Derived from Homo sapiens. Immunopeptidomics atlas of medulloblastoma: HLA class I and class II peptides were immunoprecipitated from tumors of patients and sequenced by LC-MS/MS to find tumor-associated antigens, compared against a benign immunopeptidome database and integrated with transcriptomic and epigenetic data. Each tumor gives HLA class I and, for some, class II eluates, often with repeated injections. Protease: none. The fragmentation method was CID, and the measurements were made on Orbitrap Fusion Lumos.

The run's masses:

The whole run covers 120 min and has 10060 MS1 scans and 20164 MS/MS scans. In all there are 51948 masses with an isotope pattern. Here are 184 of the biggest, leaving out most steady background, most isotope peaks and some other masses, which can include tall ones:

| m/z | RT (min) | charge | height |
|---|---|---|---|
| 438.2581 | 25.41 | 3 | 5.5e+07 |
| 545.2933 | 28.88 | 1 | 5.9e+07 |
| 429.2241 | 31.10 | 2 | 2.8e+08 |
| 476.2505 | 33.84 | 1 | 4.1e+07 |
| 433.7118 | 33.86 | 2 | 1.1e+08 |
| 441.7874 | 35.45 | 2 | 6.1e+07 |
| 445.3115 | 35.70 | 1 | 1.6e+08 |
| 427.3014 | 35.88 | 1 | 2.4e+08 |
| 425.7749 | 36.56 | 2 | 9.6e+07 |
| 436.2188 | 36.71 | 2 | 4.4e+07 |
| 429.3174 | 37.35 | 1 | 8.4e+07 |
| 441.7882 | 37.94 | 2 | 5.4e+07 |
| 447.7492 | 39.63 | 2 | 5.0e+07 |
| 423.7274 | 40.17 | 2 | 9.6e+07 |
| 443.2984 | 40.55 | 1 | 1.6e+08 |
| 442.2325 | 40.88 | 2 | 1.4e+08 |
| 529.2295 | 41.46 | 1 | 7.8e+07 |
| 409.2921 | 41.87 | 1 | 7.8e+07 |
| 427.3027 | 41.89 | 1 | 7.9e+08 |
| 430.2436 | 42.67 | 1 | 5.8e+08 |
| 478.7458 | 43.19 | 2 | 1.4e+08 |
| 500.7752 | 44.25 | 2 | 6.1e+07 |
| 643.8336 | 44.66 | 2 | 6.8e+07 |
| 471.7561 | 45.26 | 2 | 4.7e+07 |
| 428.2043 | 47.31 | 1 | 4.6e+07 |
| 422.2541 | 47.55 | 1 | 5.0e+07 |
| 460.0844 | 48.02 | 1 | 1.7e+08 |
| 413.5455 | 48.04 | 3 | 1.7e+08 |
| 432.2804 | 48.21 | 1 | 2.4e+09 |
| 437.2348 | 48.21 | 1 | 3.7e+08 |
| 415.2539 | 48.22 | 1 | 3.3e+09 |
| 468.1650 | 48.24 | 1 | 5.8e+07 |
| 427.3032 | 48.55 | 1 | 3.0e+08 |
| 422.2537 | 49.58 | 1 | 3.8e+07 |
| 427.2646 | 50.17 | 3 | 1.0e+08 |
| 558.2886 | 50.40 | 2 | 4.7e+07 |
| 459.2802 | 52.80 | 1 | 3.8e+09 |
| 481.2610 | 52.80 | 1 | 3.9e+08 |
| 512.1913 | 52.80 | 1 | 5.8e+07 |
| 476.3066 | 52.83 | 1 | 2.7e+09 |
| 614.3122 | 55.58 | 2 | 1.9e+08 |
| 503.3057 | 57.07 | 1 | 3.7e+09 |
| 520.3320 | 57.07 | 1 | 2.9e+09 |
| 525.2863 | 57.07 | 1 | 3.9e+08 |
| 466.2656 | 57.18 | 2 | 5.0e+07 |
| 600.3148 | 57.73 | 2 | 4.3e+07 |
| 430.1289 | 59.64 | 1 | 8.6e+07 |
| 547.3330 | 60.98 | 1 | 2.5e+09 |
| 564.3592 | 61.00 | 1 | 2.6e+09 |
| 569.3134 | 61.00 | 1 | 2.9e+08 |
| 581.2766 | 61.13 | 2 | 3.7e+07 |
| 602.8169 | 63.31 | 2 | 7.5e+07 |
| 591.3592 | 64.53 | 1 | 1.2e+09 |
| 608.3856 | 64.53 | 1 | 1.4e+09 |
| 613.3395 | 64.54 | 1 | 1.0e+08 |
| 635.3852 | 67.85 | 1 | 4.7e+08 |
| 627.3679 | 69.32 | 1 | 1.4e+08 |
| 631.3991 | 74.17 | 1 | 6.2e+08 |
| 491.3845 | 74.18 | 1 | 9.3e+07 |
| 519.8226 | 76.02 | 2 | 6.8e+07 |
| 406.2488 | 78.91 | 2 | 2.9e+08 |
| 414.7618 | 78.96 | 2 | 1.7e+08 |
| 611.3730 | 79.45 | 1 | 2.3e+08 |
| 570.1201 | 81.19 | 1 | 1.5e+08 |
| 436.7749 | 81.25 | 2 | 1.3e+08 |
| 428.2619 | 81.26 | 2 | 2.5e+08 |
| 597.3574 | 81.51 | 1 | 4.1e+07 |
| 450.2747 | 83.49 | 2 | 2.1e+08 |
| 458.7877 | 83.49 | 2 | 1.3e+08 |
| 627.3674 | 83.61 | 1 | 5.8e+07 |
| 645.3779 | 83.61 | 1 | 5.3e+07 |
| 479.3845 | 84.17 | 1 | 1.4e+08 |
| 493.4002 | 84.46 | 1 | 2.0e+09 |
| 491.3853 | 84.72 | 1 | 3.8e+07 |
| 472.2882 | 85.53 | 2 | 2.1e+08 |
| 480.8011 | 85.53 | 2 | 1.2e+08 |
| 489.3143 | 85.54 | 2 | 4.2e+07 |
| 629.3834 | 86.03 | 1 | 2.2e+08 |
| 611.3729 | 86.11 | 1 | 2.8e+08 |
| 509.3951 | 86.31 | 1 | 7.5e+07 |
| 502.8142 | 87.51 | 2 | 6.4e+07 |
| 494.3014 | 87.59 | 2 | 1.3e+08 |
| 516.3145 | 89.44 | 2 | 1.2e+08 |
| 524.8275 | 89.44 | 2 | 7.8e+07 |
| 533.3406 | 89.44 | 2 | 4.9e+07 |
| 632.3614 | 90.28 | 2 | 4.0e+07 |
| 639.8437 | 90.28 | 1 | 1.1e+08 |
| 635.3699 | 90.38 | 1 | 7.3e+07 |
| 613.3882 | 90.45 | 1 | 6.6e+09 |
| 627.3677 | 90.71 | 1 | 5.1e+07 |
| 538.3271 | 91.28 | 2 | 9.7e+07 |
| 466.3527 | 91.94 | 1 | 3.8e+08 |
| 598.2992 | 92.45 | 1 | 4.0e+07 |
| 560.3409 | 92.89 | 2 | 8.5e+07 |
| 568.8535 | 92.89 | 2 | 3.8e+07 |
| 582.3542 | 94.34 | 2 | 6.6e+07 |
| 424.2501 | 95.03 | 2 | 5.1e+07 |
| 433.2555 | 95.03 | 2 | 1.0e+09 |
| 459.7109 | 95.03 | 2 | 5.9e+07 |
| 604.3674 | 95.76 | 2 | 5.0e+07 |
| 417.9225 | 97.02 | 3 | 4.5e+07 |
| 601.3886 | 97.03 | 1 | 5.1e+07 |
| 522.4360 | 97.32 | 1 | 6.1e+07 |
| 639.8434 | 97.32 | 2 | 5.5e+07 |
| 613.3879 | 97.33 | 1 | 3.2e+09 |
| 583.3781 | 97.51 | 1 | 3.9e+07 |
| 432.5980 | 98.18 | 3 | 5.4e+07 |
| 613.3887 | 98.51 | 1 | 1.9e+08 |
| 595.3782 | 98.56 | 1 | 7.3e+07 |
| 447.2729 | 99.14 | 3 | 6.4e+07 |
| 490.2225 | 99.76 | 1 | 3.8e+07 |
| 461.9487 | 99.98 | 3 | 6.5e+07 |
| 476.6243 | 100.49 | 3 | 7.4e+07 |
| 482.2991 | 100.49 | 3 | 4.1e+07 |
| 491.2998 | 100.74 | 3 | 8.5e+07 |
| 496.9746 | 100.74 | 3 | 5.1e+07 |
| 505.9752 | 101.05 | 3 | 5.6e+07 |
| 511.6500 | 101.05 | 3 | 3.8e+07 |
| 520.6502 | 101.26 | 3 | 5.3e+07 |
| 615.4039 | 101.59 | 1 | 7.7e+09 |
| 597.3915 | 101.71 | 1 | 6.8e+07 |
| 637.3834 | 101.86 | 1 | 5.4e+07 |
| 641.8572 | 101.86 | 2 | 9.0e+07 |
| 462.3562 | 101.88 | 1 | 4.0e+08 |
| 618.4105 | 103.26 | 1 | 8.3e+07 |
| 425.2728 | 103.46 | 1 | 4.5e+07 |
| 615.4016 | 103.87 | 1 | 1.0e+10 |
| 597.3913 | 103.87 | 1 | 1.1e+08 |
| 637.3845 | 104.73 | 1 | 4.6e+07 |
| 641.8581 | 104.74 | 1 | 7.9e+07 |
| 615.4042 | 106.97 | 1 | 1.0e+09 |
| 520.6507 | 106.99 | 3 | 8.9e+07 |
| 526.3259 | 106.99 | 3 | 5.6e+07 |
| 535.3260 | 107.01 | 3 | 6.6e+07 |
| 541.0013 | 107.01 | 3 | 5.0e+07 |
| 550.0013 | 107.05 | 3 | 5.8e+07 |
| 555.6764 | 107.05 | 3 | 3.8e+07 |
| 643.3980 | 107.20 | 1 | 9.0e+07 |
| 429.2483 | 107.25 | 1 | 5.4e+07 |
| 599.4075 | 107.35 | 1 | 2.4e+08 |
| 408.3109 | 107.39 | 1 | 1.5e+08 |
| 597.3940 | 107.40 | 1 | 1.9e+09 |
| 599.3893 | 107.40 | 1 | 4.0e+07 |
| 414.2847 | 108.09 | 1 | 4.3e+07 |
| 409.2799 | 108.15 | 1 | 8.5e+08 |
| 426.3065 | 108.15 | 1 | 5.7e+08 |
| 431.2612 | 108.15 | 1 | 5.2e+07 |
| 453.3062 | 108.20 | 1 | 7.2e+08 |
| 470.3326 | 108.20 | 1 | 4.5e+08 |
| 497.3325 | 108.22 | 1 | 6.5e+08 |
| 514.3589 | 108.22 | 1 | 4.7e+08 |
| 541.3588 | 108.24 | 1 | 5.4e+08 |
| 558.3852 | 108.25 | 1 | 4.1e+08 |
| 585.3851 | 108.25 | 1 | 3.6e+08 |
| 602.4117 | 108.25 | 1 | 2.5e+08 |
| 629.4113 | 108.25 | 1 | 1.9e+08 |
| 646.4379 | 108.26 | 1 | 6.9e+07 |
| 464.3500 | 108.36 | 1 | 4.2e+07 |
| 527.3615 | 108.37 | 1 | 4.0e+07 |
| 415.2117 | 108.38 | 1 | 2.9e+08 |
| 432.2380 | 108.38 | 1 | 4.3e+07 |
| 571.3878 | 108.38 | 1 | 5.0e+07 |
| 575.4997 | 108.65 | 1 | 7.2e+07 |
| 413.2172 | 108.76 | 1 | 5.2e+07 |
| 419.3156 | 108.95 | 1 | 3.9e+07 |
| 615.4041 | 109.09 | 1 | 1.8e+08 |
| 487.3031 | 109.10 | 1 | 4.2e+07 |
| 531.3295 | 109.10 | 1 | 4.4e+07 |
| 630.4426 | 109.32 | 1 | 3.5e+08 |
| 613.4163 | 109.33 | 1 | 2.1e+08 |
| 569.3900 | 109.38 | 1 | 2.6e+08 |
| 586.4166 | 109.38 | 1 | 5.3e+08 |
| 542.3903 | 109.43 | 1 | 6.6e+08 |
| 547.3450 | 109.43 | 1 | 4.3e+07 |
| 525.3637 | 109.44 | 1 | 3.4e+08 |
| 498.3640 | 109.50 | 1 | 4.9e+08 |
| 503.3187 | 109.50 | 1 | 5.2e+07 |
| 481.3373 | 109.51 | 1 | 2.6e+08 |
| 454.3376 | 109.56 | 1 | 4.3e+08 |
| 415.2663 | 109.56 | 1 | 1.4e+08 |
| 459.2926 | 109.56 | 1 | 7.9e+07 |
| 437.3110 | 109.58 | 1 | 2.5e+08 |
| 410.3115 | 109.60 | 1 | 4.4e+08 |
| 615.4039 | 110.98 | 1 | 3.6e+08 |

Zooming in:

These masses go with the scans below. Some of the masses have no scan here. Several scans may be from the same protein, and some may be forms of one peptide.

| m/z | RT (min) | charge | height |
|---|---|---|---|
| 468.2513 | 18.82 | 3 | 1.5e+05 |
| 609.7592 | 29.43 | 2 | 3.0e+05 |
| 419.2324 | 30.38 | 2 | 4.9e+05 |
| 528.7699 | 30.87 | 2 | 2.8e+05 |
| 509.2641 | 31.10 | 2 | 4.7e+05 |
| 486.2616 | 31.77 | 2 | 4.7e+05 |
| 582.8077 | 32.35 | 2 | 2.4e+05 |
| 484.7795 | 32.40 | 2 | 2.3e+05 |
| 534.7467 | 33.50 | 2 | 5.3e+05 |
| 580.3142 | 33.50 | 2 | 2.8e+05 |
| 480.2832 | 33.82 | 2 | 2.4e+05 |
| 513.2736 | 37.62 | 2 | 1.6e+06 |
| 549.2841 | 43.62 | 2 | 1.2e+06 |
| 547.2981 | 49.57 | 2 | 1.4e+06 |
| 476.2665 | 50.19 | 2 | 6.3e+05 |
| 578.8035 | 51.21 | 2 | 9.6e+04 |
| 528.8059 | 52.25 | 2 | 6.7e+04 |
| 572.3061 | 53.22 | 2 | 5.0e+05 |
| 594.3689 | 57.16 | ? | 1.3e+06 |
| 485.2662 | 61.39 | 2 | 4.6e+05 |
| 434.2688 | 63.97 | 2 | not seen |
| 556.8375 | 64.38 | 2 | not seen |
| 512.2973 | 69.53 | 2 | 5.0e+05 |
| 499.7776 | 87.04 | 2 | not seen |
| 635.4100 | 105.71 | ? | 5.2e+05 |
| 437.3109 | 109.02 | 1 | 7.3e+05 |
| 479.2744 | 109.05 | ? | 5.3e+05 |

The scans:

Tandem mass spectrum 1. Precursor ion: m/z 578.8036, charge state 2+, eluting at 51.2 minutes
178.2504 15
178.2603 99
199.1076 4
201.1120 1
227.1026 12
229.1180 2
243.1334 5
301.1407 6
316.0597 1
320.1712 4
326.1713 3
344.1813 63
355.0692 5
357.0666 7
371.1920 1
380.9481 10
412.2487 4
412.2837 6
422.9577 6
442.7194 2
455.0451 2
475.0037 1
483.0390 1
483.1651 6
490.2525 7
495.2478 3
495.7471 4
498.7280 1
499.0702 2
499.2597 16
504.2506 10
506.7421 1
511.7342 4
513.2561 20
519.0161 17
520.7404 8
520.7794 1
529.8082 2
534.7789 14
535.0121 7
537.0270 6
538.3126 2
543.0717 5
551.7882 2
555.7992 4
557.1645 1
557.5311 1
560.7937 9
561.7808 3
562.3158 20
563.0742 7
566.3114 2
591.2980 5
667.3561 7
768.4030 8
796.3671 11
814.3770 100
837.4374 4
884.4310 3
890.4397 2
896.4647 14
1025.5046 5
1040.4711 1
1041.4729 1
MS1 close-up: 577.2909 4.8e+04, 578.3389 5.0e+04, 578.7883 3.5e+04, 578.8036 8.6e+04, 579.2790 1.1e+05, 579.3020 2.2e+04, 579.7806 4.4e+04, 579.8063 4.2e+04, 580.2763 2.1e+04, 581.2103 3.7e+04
What each peak is:
| m/z | ion |
|---|---|
| 490.2525 | y4 |
| 591.2980 | y5 +T |
| 837.4374 | y7 +VF |
| 320.1712 | b2 +YR |
| 566.3114 | b4 +VF |
| 667.3561 | b5 +T |
| 768.4030 | b6 +T |
| 896.4647 | b7 +Q |
| 1025.5046 | b8 +E |
| 513.2561 | b8 2+ |
| 243.1334 | y2-H2O |
| 371.1920 | y3-H2O |
| 504.2506 | b8-H2O 2+ |
| 538.3126 | a4 |
Proposed peptide: YRVFTTQEL [0.99]
From: Activator of 90 kDa heat shock protein ATPase homolog 1 (AHSA1, O95433)

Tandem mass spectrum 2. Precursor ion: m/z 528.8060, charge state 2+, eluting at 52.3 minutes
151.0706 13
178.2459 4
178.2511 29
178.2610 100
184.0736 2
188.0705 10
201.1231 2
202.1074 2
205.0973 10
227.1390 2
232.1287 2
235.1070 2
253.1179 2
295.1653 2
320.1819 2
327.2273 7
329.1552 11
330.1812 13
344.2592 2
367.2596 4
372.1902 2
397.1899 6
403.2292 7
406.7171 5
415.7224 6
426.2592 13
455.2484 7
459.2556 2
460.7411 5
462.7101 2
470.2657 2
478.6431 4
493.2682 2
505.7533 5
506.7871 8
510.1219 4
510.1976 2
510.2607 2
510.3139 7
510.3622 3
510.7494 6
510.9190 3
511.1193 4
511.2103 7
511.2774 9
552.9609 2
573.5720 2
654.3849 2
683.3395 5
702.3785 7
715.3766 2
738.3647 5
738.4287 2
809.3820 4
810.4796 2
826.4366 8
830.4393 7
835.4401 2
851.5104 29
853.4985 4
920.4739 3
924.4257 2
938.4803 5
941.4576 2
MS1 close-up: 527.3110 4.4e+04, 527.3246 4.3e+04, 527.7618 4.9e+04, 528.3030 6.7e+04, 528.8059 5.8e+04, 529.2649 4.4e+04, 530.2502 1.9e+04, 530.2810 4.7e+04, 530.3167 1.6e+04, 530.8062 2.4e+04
What each peak is:
| m/z | ion |
|---|---|
| 403.2292 | y3 +REV |
| 702.3785 | y6 +DAI |
| 830.4393 | y7 +Q |
| 415.7224 | y7 2+ |
| 470.2657 | b4 |
| 654.3849 | b6 +AI |
| 810.4796 | b7 +R |
| 406.7171 | y7-H2O 2+ |
Proposed peptide: LLQDAIREV [0.90]
From: Rho guanine nucleotide exchange factor 2 (ARHGEF2, Q92974)

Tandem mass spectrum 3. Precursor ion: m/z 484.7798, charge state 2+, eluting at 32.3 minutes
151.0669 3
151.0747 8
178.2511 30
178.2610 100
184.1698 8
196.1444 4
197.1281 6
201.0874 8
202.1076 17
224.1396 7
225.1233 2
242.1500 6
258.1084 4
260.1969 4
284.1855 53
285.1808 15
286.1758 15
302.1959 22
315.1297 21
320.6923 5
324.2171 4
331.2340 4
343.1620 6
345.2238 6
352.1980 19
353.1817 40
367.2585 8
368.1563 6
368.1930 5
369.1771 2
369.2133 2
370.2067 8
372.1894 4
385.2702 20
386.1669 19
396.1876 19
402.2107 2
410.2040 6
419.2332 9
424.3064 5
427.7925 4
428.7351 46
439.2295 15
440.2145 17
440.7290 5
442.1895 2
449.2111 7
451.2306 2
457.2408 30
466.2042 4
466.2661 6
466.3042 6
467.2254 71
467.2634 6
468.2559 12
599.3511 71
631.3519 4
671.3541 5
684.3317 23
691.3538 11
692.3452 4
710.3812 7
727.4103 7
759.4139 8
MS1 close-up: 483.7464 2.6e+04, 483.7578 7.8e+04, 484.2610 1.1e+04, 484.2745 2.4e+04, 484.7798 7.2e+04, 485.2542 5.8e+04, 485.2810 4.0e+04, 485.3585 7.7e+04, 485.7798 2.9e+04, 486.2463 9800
What each peak is:
| m/z | ion |
|---|---|
| 260.1969 | y2 +KL |
| 331.2340 | y3 +A |
| 599.3511 | y6 +PGN |
| 727.4103 | y7 +Q |
| 242.1500 | b2 +QL |
| 370.2067 | b3 +Q |
| 467.2634 | b4 +P |
| 419.2332 | b8 2+ |
| 710.3812 | y7-NH3 |
| 224.1396 | b2-H2O |
| 225.1233 | b2-NH3 |
| 352.1980 | b3-H2O |
| 353.1817 | b3-NH3 |
| 691.3538 | b7-H2O |
| 468.2559 | int. PGNAK |
Proposed peptide: QLQPGNAKL [0.99]
From: Sterol carrier protein 2 (SCP2, P22307)

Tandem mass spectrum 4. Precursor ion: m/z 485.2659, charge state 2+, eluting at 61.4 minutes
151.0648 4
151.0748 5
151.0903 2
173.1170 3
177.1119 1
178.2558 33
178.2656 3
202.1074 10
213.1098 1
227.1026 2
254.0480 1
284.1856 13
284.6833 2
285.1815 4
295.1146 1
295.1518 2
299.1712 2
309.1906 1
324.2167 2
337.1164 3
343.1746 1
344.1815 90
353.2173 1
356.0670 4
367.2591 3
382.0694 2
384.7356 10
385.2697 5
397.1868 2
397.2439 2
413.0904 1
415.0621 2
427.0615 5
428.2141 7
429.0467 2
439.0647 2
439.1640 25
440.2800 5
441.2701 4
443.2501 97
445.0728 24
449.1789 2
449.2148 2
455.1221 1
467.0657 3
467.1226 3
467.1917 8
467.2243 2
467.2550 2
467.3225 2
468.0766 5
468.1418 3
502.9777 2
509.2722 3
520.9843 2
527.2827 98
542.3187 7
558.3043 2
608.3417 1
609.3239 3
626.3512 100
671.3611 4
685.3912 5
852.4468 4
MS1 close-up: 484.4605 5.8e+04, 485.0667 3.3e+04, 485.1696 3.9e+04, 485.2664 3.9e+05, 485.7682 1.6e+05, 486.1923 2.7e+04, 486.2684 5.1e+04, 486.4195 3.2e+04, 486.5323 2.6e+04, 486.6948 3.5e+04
What each peak is:
| m/z | ion |
|---|---|
| 344.1815 | y3 +PEV |
| 443.2501 | y4 +V |
| 542.3187 | y5 +V |
| 671.3611 | y6 +E |
| 299.1712 | b3 +GQI |
| 428.2141 | b4 +E |
| 527.2827 | b5 +V |
| 626.3512 | b6 +V |
| 852.4468 | b8 +PE |
| 509.2722 | b5-H2O |
| 608.3417 | b6-H2O |
| 609.3239 | b6-NH3 |
| 227.1026 | int. PE |
| 441.2701 | int. IEVV |
Proposed peptide: GQIEVVPEV [0.99]
From: PHD finger protein 3 (PHF3, Q92576)

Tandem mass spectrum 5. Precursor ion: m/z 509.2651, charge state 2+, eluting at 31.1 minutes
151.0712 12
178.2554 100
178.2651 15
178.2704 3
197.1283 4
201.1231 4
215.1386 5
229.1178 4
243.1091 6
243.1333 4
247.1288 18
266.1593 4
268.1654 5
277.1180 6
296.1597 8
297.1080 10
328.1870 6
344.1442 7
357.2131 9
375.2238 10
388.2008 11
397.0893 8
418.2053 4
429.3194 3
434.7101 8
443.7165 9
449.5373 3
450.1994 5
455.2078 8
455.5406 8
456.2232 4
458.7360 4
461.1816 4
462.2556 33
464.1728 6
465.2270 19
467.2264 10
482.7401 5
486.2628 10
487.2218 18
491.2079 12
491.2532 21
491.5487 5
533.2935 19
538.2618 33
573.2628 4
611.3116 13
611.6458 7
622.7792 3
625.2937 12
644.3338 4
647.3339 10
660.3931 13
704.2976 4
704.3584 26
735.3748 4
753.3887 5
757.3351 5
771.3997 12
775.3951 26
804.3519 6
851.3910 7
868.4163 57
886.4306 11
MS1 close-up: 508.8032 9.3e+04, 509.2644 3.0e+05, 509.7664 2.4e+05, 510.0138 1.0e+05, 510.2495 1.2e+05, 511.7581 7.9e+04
What each peak is:
| m/z | ion |
|---|---|
| 247.1288 | y2 +DL |
| 375.2238 | y3 +K |
| 462.2556 | y4 +S |
| 533.2935 | y5 +A |
| 647.3339 | y6 +N |
| 704.3584 | y7 +G |
| 775.3951 | y8 +A |
| 388.2008 | y8 2+ |
| 243.1333 | b2 +EL |
| 771.3997 | b8 |
| 886.4306 | b9 +D |
| 443.7165 | b9 2+ |
| 229.1178 | y2-H2O |
| 357.2131 | y3-H2O |
| 296.1597 | b3-H2O |
| 467.2264 | b5-H2O |
| 538.2618 | b6-H2O |
| 625.2937 | b7-H2O |
| 753.3887 | b8-H2O |
| 868.4163 | b9-H2O |
| 434.7101 | b9-H2O 2+ |
| 215.1386 | a2 |
| 243.1091 | int. AGN |
Proposed peptide: ELAGNASKDL [0.99]
From: Histone H2A.Z (H2AZ1, P0C0S5) (or a close relative)

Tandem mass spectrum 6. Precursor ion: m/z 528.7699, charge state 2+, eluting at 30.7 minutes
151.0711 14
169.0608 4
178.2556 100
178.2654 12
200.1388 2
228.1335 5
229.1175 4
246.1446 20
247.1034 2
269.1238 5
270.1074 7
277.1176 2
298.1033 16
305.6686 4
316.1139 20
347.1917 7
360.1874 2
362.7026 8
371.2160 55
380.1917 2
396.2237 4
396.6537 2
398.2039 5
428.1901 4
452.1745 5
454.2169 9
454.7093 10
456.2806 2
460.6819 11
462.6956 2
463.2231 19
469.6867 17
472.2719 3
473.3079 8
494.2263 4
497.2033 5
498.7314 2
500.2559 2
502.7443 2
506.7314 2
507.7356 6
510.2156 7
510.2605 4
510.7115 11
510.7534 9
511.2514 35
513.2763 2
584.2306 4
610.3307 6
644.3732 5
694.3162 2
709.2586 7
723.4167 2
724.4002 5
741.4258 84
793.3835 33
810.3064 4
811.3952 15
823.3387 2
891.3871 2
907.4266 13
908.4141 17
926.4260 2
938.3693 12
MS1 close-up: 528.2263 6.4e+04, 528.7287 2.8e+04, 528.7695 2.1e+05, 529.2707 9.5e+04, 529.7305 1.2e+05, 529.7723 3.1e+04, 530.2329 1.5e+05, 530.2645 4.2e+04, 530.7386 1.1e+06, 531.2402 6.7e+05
What each peak is:
| m/z | ion |
|---|---|
| 246.1446 | y2 +NL |
| 473.3079 | y4 +KV |
| 644.3732 | y6 +GN |
| 741.4258 | y7 +P |
| 371.2160 | y7 2+ |
| 316.1139 | b3 +EGE |
| 584.2306 | b6 +PGN |
| 811.3952 | b8 +KV |
| 463.2231 | b9 2+ +N |
| 228.1335 | y2-H2O |
| 229.1175 | y2-NH3 |
| 456.2806 | y4-NH3 |
| 724.4002 | y7-NH3 |
| 362.7026 | y7-NH3 2+ |
| 169.0608 | b2-H2O |
| 298.1033 | b3-H2O |
| 452.1745 | b5-H2O |
| 694.3162 | b7-H2O |
| 793.3835 | b8-H2O |
| 907.4266 | b9-H2O |
| 908.4141 | b9-NH3 |
| 454.2169 | b9-H2O 2+ |
| 454.7093 | b9-NH3 2+ |
| 269.1238 | int. PGN |
| 610.3307 | int. PGNKVN |
Proposed peptide: EGEPGNKVNL [0.99]
From: Peroxiredoxin-5, mitochondrial (PRDX5, P30044)

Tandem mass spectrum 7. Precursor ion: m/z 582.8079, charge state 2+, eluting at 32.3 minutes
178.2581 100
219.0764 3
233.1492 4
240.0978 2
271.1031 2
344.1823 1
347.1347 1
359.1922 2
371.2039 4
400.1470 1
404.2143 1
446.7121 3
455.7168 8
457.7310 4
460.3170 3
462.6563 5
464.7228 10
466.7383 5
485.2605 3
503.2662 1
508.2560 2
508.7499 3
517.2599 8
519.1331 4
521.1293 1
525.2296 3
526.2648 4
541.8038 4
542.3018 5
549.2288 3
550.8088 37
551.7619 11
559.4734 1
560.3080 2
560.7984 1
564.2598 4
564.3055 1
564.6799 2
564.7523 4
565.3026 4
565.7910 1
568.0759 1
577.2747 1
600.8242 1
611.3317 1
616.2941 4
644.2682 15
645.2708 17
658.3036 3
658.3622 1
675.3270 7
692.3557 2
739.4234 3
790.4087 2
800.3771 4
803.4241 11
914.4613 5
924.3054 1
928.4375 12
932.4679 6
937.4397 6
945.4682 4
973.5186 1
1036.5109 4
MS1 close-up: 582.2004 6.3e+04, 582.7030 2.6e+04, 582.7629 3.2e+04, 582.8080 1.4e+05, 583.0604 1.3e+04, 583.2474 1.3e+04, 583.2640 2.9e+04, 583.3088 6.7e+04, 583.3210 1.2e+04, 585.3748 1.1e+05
What each peak is:
| m/z | ion |
|---|---|
| 233.1492 | y2 +TL |
| 790.4087 | y6 |
| 937.4397 | y7 +M[+15.9949] |
| 1036.5109 | y8 +V |
| 675.3270 | b5 |
| 803.4241 | b6 +K |
| 932.4679 | b7 +E |
| 466.7383 | b7 2+ |
| 517.2599 | b8 2+ +T |
| 344.1823 | y3-H2O |
| 611.3317 | b5-CH4SO |
| 658.3036 | b5-NH3 |
| 739.4234 | b6-CH4SO |
| 914.4613 | b7-H2O |
| 457.7310 | b7-H2O 2+ |
| 508.2560 | b8-H2O 2+ |
| 508.7499 | b8-NH3 2+ |
| 550.8088 | prec-CH4SO 2+ |
Proposed peptide: KVM[+15.9949]NWKETL [0.99]
From: Serine/threonine-protein kinase 38 (STK38, Q15208) (or a close relative)

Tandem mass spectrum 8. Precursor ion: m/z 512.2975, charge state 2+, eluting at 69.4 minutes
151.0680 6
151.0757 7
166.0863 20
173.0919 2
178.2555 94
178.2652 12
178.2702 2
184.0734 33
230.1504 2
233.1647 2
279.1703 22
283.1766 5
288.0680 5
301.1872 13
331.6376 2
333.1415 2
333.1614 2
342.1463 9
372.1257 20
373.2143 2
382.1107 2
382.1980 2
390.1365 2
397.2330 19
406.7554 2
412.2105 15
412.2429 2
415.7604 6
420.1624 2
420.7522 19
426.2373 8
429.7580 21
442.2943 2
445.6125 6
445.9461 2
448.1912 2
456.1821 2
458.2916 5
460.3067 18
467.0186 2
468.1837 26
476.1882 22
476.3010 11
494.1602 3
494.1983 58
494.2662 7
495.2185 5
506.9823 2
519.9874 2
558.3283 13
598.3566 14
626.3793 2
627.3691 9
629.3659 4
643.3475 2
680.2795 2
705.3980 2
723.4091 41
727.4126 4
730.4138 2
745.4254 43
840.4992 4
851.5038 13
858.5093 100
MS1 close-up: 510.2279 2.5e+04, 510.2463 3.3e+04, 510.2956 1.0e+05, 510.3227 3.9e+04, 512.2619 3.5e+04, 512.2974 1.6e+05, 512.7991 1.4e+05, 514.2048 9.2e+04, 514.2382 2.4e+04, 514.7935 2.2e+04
What each peak is:
| m/z | ion |
|---|---|
| 166.0863 | y1 +F |
| 279.1703 | y2 +L |
| 426.2373 | y3 +F |
| 723.4091 | y6 +PSL |
| 851.5038 | y7 +K |
| 173.0919 | b2 +AT |
| 301.1872 | b3 +K |
| 598.3566 | b6 +PSL |
| 745.4254 | b7 +F |
| 373.2143 | b7 2+ |
| 858.5093 | b8 +L |
| 429.7580 | b8 2+ |
| 705.3980 | y6-H2O |
| 283.1766 | b3-H2O |
| 727.4126 | b7-H2O |
| 840.4992 | b8-H2O |
| 420.7522 | b8-H2O 2+ |
| 230.1504 | int. TK |
| 558.3283 | int. PSLFL |
Proposed peptide: ATKPSLFLF [0.99]
From: Carboxypeptidase M (CPM, P14384)

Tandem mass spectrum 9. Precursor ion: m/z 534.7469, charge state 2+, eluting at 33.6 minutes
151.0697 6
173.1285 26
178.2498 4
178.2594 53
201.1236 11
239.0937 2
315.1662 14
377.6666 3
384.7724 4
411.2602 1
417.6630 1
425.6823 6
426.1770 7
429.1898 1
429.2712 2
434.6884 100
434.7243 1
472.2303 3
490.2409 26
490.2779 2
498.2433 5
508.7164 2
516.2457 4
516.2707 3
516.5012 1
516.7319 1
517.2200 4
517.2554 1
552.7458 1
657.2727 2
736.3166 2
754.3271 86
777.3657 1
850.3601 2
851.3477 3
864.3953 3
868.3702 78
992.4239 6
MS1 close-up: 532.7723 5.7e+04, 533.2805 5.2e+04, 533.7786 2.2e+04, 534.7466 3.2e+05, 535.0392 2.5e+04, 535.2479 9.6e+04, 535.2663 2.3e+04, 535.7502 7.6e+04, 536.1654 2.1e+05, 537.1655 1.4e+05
What each peak is:
| m/z | ion |
|---|---|
| 429.1898 | y3 +HSW |
| 657.2727 | y5 +NN |
| 754.3271 | y6 +P |
| 377.6666 | y6 2+ |
| 868.3702 | y7 +N |
| 434.6884 | y7 2+ |
| 201.1236 | b2 +SI |
| 315.1662 | b3 +N |
| 777.3657 | b7 |
| 864.3953 | b8 +S |
| 736.3166 | y6-H2O |
| 850.3601 | y7-H2O |
| 851.3477 | y7-NH3 |
| 425.6823 | y7-H2O 2+ |
| 426.1770 | y7-NH3 2+ |
| 173.1285 | a2 |
Proposed peptide: SINPNNHSW [0.99]
From: Integrator complex subunit 8 (INTS8, Q75QN2)

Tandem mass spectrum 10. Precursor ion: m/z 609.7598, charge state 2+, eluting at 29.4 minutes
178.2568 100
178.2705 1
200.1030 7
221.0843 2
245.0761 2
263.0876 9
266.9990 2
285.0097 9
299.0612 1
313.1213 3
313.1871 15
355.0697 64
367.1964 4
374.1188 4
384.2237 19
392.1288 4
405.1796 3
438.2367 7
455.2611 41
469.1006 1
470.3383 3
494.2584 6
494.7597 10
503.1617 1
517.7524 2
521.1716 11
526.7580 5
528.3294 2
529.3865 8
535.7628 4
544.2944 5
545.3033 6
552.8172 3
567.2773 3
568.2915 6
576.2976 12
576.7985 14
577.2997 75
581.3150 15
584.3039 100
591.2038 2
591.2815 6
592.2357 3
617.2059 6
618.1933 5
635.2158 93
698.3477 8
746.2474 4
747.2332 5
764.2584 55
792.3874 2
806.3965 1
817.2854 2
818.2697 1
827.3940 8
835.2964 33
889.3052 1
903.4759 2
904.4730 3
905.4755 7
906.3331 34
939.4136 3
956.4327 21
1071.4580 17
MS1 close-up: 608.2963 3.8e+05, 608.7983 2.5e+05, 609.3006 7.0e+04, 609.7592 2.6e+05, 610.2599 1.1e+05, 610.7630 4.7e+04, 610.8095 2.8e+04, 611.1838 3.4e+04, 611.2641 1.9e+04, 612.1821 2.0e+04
What each peak is:
| m/z | ion |
|---|---|
| 263.0876 | y2 +DE |
| 392.1288 | y3 +E |
| 521.1716 | y4 +E |
| 635.2158 | y5 +N |
| 764.2584 | y6 +E |
| 835.2964 | y7 +A |
| 906.3331 | y8 +A |
| 200.1030 | b2 +AQ |
| 313.1871 | b3 +I |
| 384.2237 | b4 +A |
| 455.2611 | b5 +A |
| 584.3039 | b6 +E |
| 698.3477 | b7 +N |
| 827.3940 | b8 +E |
| 956.4327 | b9 +E |
| 1071.4580 | b10 +D |
| 245.0761 | y2-H2O |
| 374.1188 | y3-H2O |
| 503.1617 | y4-H2O |
| 617.2059 | y5-H2O |
| 618.1933 | y5-NH3 |
| 746.2474 | y6-H2O |
| 747.2332 | y6-NH3 |
| 817.2854 | y7-H2O |
| 818.2697 | y7-NH3 |
| 889.3052 | y8-NH3 |
| 367.1964 | b4-NH3 |
| 438.2367 | b5-NH3 |
| 567.2773 | b6-NH3 |
| 939.4136 | b9-NH3 |
Proposed peptide: AQIAAENEEDE [0.99]
From: Rho GDP-dissociation inhibitor 1 (ARHGDIA, P52565)

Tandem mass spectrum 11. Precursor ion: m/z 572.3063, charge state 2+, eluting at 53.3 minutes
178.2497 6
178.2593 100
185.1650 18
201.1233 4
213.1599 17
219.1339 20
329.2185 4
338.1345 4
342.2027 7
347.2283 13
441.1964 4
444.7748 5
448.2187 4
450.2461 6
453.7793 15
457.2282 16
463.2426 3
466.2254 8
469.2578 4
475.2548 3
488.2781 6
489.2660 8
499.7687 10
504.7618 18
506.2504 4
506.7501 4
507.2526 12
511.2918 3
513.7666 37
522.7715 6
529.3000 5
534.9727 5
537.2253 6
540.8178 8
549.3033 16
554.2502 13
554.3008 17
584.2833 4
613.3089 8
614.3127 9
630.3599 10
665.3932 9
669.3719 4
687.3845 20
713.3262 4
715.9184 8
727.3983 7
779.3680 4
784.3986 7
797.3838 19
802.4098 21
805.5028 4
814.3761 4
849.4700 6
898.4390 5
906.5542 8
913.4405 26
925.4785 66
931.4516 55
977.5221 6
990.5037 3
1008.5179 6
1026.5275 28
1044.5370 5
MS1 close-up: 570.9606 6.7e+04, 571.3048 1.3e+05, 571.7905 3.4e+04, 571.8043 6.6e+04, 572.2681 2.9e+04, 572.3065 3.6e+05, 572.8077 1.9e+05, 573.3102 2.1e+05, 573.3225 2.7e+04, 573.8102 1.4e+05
What each peak is:
| m/z | ion |
|---|---|
| 219.1339 | y2 +TV |
| 347.2283 | y3 +K |
| 630.3599 | y5 +PW |
| 687.3845 | y6 +G |
| 802.4098 | y7 +D |
| 931.4516 | y8 +E |
| 466.2254 | y8 2+ |
| 1044.5370 | y9 +L |
| 522.7715 | y9 2+ |
| 213.1599 | b2 +VL |
| 342.2027 | b3 +E |
| 457.2282 | b4 +D |
| 797.3838 | b7 +GPW |
| 925.4785 | b8 +K |
| 463.2426 | b8 2+ |
| 1026.5275 | b9 +T |
| 513.7666 | b9 2+ |
| 201.1233 | y2-H2O |
| 329.2185 | y3-H2O |
| 669.3719 | y6-H2O |
| 784.3986 | y7-H2O |
| 913.4405 | y8-H2O |
| 779.3680 | b7-H2O |
| 1008.5179 | b9-H2O |
| 504.7618 | b9-H2O 2+ |
| 185.1650 | a2 |
| 469.2578 | int. GPWK |
Proposed peptide: VLEDGPWKTV [0.99]
From: Transcription factor ATOH8 (ATOH8, Q96SQ7)

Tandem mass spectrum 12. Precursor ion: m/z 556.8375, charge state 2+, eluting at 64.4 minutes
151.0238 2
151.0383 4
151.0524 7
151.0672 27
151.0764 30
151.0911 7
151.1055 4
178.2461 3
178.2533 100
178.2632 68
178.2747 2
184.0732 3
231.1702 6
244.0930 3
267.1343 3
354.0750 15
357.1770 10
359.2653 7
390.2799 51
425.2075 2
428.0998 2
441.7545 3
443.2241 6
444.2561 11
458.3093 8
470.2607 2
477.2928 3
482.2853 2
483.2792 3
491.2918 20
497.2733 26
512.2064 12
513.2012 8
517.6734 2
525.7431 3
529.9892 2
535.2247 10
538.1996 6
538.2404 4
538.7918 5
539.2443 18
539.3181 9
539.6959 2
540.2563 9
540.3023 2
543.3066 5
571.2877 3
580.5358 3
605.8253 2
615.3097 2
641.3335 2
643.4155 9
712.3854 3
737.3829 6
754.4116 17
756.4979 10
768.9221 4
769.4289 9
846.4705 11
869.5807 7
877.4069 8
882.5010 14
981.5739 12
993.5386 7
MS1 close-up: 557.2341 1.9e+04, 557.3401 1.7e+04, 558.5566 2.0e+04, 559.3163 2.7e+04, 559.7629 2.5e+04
What each peak is:
| m/z | ion |
|---|---|
| 231.1702 | y2 +VL |
| 359.2653 | y3 +K |
| 643.4155 | y6 +NGI |
| 756.4979 | y7 +L |
| 869.5807 | y8 +I |
| 244.0930 | b2 +NE |
| 357.1770 | b3 +I |
| 470.2607 | b4 +L |
| 754.4116 | b7 +NGI |
| 882.5010 | b8 +K |
| 441.7545 | b8 2+ |
| 981.5739 | b9 +V |
| 491.2918 | b9 2+ |
| 737.3829 | b7-NH3 |
| 482.2853 | b9-H2O 2+ |
Proposed peptide: NEILNGIKVL [0.99]
From: Multidrug resistance-associated protein 1 (ABCC1, P33527)

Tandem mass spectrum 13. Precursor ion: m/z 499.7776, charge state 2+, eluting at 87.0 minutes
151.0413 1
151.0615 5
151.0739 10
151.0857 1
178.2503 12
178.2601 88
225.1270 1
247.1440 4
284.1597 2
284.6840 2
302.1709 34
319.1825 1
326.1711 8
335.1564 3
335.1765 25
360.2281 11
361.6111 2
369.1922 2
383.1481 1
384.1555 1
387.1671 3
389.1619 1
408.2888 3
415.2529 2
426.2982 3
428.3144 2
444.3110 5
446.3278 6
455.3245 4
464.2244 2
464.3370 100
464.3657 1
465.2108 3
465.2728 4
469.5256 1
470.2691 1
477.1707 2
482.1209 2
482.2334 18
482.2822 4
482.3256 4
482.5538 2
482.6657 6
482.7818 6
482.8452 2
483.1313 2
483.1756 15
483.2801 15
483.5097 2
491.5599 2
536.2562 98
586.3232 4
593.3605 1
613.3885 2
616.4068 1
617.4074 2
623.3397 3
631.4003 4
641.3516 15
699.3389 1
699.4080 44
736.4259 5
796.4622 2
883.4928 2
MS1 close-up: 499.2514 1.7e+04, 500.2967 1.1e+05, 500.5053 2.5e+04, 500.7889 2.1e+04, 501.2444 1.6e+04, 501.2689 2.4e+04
What each peak is: none
Proposed peptide: no confident match

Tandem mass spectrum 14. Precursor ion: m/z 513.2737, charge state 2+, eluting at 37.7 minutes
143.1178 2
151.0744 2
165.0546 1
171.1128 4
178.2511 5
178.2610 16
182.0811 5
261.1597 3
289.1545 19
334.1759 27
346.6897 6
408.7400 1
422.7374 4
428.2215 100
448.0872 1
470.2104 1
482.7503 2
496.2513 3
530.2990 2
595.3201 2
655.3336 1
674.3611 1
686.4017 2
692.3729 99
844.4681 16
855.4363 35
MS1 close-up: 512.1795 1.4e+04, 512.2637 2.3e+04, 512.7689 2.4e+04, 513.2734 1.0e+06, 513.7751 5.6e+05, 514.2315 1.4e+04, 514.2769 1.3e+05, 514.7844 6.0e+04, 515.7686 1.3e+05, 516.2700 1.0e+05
What each peak is:
| m/z | ion |
|---|---|
| 182.0811 | y1 +Y |
| 496.2513 | y4 +RSA |
| 595.3201 | y5 +V |
| 692.3729 | y6 +P |
| 346.6897 | y6 2+ |
| 855.4363 | y7 +Y |
| 428.2215 | y7 2+ |
| 171.1128 | b2 +AV |
| 334.1759 | b3 +Y |
| 530.2990 | b5 +PV |
| 686.4017 | b6 +R |
| 844.4681 | b8 +SA |
| 422.7374 | b8 2+ |
| 289.1545 | y5-H2O 2+ |
| 674.3611 | y6-H2O |
| 143.1178 | a2 |
Proposed peptide: AVYPVRSAY [0.99]
From: Myelin-associated neurite-outgrowth inhibitor (FAM168B, A1KXE4)

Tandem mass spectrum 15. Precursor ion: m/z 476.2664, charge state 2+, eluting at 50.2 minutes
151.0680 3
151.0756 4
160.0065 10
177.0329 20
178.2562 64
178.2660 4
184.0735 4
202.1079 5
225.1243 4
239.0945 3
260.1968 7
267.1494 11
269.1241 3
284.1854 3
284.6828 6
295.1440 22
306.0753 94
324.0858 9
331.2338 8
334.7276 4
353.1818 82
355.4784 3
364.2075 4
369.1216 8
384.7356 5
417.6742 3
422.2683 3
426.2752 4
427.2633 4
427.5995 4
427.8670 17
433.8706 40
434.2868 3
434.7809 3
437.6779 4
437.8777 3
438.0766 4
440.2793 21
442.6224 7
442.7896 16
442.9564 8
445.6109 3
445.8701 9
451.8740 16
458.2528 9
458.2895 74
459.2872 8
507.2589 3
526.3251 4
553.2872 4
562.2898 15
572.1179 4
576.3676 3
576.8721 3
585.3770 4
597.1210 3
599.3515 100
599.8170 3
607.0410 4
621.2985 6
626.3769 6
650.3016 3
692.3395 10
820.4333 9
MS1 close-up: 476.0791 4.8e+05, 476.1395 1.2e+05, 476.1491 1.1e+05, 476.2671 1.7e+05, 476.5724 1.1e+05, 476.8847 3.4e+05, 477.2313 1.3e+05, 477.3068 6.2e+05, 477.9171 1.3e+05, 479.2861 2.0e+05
Compared with scan 3, this peptide measures about 17.03 Da lighter. Shared peaks include scan 3's y2, y3 and y6. Shifted by that mass: scan 3's b2 to 225.1243, b3 to 353.1818.
What each peak is:
| m/z | ion |
|---|---|
| 260.1968 | y2 +KL |
| 331.2338 | y3 +A |
| 599.3515 | y6 +PGN |
| 364.2075 | y7 2+ +Q |
| 225.1243 | b2 +[-17.0265]-QL |
| 353.1818 | b3 +Q |
| 507.2589 | b5 +PG |
| 621.2985 | b6 +N |
| 692.3395 | b7 +A |
| 820.4333 | b8 +K |
| 427.2633 | y4-H2O |
| 269.1241 | int. PGN |
Proposed peptide: [-17.0265]-QLQPGNAKL [0.99]
From: Sterol carrier protein 2 (SCP2, P22307)

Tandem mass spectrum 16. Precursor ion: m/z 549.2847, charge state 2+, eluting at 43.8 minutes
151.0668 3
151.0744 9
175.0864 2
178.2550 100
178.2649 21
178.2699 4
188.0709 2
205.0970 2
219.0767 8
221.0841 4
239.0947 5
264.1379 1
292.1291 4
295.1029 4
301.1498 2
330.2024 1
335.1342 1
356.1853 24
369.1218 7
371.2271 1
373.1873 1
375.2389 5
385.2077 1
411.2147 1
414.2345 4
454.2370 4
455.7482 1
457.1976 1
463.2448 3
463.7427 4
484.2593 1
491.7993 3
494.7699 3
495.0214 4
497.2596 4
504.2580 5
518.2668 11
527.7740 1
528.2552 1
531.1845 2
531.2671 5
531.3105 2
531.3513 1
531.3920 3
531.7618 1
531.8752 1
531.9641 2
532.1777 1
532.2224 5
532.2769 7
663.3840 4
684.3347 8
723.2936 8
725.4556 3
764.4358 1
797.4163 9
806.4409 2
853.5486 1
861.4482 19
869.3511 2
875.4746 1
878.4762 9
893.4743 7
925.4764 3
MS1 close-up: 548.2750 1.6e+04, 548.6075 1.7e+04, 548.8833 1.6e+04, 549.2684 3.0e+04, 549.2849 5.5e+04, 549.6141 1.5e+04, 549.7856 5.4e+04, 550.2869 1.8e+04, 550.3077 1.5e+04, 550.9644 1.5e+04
What each peak is:
| m/z | ion |
|---|---|
| 205.0970 | y1 +W |
| 292.1291 | y2 +S |
| 684.3347 | y5 +KTY |
| 797.4163 | y6 +I |
| 925.4764 | y7 +Q |
| 463.2448 | y7 2+ |
| 301.1498 | b3 +ATQ |
| 414.2345 | b4 +I |
| 806.4409 | b7 +KTY |
| 893.4743 | b8 +S |
| 454.2370 | y7-H2O 2+ |
Proposed peptide: ATQIKTYSW [0.90]
From: Ras-related protein Rab-3B (RAB3B, P20337) (or a close relative)

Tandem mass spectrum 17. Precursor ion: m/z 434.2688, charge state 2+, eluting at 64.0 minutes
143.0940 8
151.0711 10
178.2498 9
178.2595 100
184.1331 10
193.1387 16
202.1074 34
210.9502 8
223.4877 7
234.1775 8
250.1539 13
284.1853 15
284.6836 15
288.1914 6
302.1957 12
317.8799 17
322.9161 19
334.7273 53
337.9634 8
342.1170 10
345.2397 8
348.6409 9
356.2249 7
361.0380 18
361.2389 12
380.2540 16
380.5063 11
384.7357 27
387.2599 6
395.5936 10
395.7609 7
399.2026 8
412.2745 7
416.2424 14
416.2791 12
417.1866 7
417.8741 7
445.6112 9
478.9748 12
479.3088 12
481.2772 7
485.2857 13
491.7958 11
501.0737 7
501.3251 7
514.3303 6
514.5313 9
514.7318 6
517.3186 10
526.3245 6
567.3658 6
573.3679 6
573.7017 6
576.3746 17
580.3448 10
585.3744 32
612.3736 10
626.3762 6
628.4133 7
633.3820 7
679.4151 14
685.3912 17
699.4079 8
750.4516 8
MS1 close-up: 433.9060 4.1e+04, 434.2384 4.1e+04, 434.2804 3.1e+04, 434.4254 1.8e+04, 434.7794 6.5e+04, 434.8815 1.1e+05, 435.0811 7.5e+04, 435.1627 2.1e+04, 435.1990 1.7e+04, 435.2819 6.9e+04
What each peak is:
| m/z | ion |
|---|---|
| 288.1914 | y3 +VAV |
| 387.2599 | y4 +V |
| 612.3736 | y6 +PQ |
| 481.2772 | b5 |
| 580.3448 | b6 +V |
| 679.4151 | b7 +V |
| 750.4516 | b8 +A |
Proposed peptide: AALPQVVAV [0.80]; alternatively GGIPVGVVAV [0.10]; alternatively something else [0.10]
From: Rho family-interacting cell polarization regulator 1 (RIPOR1, Q6ZS17), if the peptide is right

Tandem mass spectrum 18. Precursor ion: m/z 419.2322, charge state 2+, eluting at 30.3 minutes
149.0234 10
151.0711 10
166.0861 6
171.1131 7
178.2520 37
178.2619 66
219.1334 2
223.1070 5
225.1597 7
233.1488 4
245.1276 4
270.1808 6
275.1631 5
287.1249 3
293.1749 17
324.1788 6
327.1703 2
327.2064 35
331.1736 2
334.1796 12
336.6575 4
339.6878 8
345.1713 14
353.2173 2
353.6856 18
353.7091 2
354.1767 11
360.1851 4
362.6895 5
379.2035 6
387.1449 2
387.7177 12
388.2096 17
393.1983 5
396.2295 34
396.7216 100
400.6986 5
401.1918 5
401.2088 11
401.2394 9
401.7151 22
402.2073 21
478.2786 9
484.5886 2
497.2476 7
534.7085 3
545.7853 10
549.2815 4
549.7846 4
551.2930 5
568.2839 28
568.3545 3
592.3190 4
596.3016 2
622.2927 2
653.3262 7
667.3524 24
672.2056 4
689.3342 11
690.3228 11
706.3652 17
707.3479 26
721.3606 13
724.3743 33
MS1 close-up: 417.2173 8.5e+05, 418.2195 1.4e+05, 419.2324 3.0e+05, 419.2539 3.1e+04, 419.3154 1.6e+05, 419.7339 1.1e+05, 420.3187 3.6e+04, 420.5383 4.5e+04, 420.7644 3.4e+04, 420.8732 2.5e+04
What each peak is:
| m/z | ion |
|---|---|
| 360.1851 | y3 +NNL |
| 497.2476 | y4 +H |
| 568.2839 | y5 +A |
| 667.3524 | y6 +V |
| 334.1796 | y6 2+ |
| 724.3743 | y7 +G |
| 362.6895 | y7 2+ |
| 171.1131 | b2 +LG |
| 270.1808 | b3 +V |
| 478.2786 | b5 +AH |
| 592.3190 | b6 +N |
| 706.3652 | b7 +N |
| 353.6856 | b7 2+ |
| 707.3479 | y7-NH3 |
| 354.1767 | y7-NH3 2+ |
| 689.3342 | b7-NH3 |
| 345.1713 | b7-NH3 2+ |
Proposed peptide: LGVAHNNL [0.99]
From: Complement C4-A (C4A, P0C0L4)

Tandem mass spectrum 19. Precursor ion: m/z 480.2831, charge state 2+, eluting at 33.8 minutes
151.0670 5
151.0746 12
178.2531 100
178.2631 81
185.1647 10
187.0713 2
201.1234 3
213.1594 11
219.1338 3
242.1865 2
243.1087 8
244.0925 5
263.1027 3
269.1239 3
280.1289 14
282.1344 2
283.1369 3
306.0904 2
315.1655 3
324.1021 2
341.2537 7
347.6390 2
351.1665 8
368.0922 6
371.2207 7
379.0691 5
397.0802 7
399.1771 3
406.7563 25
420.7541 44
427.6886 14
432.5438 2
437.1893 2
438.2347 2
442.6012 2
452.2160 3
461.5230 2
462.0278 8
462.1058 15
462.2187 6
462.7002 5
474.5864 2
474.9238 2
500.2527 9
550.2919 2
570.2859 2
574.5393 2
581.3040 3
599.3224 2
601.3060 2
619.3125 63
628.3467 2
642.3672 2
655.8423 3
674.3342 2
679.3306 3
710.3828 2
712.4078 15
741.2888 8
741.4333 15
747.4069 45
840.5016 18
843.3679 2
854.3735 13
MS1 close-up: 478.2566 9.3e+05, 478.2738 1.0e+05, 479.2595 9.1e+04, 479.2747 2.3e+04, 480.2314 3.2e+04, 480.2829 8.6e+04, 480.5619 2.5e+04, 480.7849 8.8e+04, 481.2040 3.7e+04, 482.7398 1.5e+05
What each peak is:
| m/z | ion |
|---|---|
| 219.1338 | y2 +VT |
| 619.3125 | y6 |
| 747.4069 | y7 +K |
| 213.1594 | b2 +VL |
| 341.2537 | b3 +K |
| 642.3672 | b6 +PGM[+15.9949] |
| 741.4333 | b7 +V |
| 371.2207 | b7 2+ |
| 840.5016 | b8 +V |
| 420.7541 | b8 2+ |
| 201.1234 | y2-H2O |
| 601.3060 | y6-H2O |
| 185.1647 | a2 |
| 500.2527 | int. PGM[+15.9949]VV |
Proposed peptide: VLKPGM[+15.9949]VVT [0.98]
From: Elongation factor 1-alpha 1 (EEF1A1, P68104) (or a close relative)

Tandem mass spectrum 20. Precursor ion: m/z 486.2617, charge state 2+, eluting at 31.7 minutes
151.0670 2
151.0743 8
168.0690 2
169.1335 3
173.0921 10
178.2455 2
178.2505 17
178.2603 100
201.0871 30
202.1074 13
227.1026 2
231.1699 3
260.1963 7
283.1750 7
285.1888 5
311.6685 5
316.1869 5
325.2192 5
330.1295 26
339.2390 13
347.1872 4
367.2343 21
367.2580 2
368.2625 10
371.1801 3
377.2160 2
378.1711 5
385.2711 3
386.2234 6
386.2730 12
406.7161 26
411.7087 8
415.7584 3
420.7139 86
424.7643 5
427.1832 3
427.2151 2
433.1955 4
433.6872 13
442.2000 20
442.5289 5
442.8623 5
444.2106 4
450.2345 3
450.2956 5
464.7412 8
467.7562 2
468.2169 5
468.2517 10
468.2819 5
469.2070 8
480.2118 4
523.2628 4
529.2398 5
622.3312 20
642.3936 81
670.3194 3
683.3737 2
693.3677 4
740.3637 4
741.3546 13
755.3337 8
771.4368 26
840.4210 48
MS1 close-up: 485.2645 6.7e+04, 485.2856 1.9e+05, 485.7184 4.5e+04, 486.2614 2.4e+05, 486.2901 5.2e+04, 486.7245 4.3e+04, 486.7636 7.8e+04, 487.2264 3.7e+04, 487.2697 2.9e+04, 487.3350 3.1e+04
What each peak is:
| m/z | ion |
|---|---|
| 231.1699 | y2 +VL |
| 642.3936 | y6 |
| 771.4368 | y7 +E |
| 386.2234 | y7 2+ |
| 201.0871 | b2 +AE |
| 330.1295 | b3 +E |
| 427.1832 | b4 +P |
| 670.3194 | b6 +SR |
| 741.3546 | b7 +A |
| 371.1801 | b7 2+ |
| 840.4210 | b8 +V |
| 420.7139 | b8 2+ |
| 377.2160 | y7-H2O 2+ |
| 411.7087 | b8-H2O 2+ |
| 173.0921 | a2 |
| 227.1026 | int. EP |
Proposed peptide: AEEPSRAVL [0.99]
From: Microtubule-associated protein 1B (MAP1B, P46821)

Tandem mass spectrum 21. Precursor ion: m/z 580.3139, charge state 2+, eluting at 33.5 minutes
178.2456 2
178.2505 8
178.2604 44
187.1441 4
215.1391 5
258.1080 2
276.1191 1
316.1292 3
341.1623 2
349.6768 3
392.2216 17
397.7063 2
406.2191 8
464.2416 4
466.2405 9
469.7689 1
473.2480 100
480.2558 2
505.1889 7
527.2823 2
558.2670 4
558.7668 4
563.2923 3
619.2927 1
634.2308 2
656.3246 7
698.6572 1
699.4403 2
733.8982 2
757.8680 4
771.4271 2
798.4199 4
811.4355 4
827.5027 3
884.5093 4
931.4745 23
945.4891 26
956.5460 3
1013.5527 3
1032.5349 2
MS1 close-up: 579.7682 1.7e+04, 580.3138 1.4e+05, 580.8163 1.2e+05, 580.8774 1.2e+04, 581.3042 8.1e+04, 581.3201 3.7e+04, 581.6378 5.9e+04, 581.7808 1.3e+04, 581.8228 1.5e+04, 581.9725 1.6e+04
What each peak is:
| m/z | ion |
|---|---|
| 276.1191 | y2 +EQ |
| 619.2927 | y5 +ETI |
| 945.4891 | y8 +PTK |
| 473.2480 | y8 2+ |
| 215.1391 | b2 +TL |
| 771.4271 | b7 |
| 884.5093 | b8 +I |
| 1013.5527 | b9 +E |
| 258.1080 | y2-H2O |
| 464.2416 | y8-H2O 2+ |
| 187.1441 | a2 |
Proposed peptide: TLPTKETIEQ [0.99]
From: Thymosin beta-10 (TMSB10, P63313)
Probable co-eluting peptide: KTKEVIQEW (2+), giving b6 699.4403, b7 827.5027, b8 956.5460, y8 1032.5349

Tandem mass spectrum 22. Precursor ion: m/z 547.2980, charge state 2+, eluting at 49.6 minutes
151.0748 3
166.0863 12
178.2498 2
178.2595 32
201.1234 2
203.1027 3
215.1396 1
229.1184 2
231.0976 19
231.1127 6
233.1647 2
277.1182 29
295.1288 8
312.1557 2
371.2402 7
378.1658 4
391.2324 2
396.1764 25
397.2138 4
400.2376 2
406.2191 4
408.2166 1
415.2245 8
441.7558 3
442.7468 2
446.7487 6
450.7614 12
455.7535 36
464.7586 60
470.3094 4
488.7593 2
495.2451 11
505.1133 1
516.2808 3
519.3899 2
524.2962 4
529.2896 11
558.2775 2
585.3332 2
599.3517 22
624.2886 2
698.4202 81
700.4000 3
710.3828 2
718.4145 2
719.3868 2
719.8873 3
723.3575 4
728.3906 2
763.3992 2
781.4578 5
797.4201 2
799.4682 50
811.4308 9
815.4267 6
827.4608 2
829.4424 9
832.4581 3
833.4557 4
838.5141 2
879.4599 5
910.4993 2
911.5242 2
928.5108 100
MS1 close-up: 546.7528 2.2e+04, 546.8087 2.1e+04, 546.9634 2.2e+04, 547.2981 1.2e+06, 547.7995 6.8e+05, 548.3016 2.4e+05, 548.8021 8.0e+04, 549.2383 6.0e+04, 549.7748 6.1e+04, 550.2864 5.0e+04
What each peak is:
| m/z | ion |
|---|---|
| 166.0863 | y1 +F |
| 295.1288 | y2 +E |
| 396.1764 | y3 +T |
| 495.2451 | y4 +V |
| 624.2886 | y5 +E |
| 723.3575 | y6 +V |
| 879.4599 | y7 +R |
| 215.1396 | b2 +LT |
| 371.2402 | b3 +R |
| 470.3094 | b4 +V |
| 599.3517 | b5 +E |
| 698.4202 | b6 +V |
| 799.4682 | b7 +T |
| 400.2376 | b7 2+ |
| 928.5108 | b8 +E |
| 464.7586 | b8 2+ |
| 277.1182 | y2-H2O |
| 378.1658 | y3-H2O |
| 781.4578 | b7-H2O |
| 391.2324 | b7-H2O 2+ |
| 910.4993 | b8-H2O |
| 455.7535 | b8-H2O 2+ |
| 201.1234 | int. VT |
| 203.1027 | int. TE-CO |
| 229.1184 | int. VE |
| 231.0976 | int. TE |
Proposed peptide: LTRVEVTEF [0.99]
From: Protein SET (SET, Q01105)

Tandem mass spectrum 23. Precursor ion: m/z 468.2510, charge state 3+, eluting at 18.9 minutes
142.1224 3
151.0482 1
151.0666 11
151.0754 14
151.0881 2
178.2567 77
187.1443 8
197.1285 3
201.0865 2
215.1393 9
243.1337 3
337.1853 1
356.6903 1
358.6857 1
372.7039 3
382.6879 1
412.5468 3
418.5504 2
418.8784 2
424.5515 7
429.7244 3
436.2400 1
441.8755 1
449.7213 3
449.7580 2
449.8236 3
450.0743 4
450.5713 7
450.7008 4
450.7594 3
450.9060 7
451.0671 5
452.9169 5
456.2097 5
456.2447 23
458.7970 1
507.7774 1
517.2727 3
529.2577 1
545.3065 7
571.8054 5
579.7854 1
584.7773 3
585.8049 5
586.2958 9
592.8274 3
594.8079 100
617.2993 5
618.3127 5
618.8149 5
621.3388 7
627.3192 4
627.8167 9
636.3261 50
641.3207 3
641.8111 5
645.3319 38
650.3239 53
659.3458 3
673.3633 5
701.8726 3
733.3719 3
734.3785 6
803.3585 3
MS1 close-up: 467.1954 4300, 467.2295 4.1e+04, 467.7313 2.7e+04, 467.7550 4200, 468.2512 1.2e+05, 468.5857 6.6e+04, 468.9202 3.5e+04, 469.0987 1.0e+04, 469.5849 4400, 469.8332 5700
What each peak is:
| m/z | ion |
|---|---|
| 673.3633 | y5 |
| 337.1853 | y5 2+ |
| 372.7039 | y6 2+ +A |
| 594.8079 | y10 2+ |
| 645.3319 | y11 2+ +T |
| 215.1393 | b2 +LT |
| 545.3065 | b5 +SRS |
| 659.3458 | b6 +N |
| 429.7244 | b8 2+ +AQ |
| 507.7774 | b9 2+ +R |
| 571.8054 | b10 2+ +Q |
| 636.3261 | b11 2+ +E |
| 243.1337 | y2-H2O |
| 585.8049 | y10-H2O 2+ |
| 586.2958 | y10-NH3 2+ |
| 197.1285 | b2-H2O |
| 356.6903 | b7-H2O 2+ |
| 627.3192 | b11-H2O 2+ |
| 627.8167 | b11-NH3 2+ |
| 187.1443 | a2 |
| 701.8726 | prec 2+ |
Proposed peptide: LTSRSNAQRQEI [0.99]
From: Annexin A5 (ANXA5, P08758)

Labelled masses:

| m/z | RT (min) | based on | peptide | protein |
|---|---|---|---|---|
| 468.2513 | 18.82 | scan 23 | LTSRSNAQRQEI | ANXA5 |
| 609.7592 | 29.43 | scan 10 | AQIAAENEEDE | ARHGDIA |
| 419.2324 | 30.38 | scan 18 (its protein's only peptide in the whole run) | LGVAHNNL | C4A (rests on one peptide) |
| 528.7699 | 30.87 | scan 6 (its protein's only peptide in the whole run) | EGEPGNKVNL | PRDX5 (rests on one peptide) |
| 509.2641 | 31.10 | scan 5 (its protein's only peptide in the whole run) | ELAGNASKDL | H2AZ1 (or a close relative) (rests on one peptide) |
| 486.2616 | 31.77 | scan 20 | AEEPSRAVL | MAP1B |
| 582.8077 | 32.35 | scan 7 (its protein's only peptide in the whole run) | KVM[+15.9949]NWKETL | STK38 (or a close relative) (rests on one peptide) |
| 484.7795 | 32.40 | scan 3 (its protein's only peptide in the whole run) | QLQPGNAKL | SCP2 (rests on one peptide) |
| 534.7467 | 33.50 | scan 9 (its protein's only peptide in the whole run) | SINPNNHSW | INTS8 (rests on one peptide) |
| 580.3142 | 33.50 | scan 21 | TLPTKETIEQ | TMSB10 |
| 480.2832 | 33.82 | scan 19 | VLKPGM[+15.9949]VVT | EEF1A1 (or a close relative) |
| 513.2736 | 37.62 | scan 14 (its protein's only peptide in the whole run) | AVYPVRSAY | FAM168B (rests on one peptide) |
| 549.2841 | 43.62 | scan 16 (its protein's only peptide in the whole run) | ATQIKTYSW | RAB3B (or a close relative) (rests on one peptide) |
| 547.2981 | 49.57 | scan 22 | LTRVEVTEF | SET |
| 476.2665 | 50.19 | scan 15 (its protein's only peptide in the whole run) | [-17.0265]-QLQPGNAKL | SCP2 (rests on one peptide) |
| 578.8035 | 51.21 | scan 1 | YRVFTTQEL | AHSA1 |
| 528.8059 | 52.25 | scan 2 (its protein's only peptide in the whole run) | LLQDAIREV | ARHGEF2 (rests on one peptide) |
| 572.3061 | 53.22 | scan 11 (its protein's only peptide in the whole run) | VLEDGPWKTV | ATOH8 (rests on one peptide) |
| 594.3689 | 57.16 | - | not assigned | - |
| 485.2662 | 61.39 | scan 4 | GQIEVVPEV | PHF3 |
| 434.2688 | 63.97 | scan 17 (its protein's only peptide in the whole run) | AALPQVVAV (uncertain) | RIPOR1, if the peptide is right (rests on one peptide) |
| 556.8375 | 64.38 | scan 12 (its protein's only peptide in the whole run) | NEILNGIKVL | ABCC1 (rests on one peptide) |
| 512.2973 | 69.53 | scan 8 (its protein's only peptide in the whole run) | ATKPSLFLF | CPM (rests on one peptide) |
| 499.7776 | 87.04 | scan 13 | not assigned | - |
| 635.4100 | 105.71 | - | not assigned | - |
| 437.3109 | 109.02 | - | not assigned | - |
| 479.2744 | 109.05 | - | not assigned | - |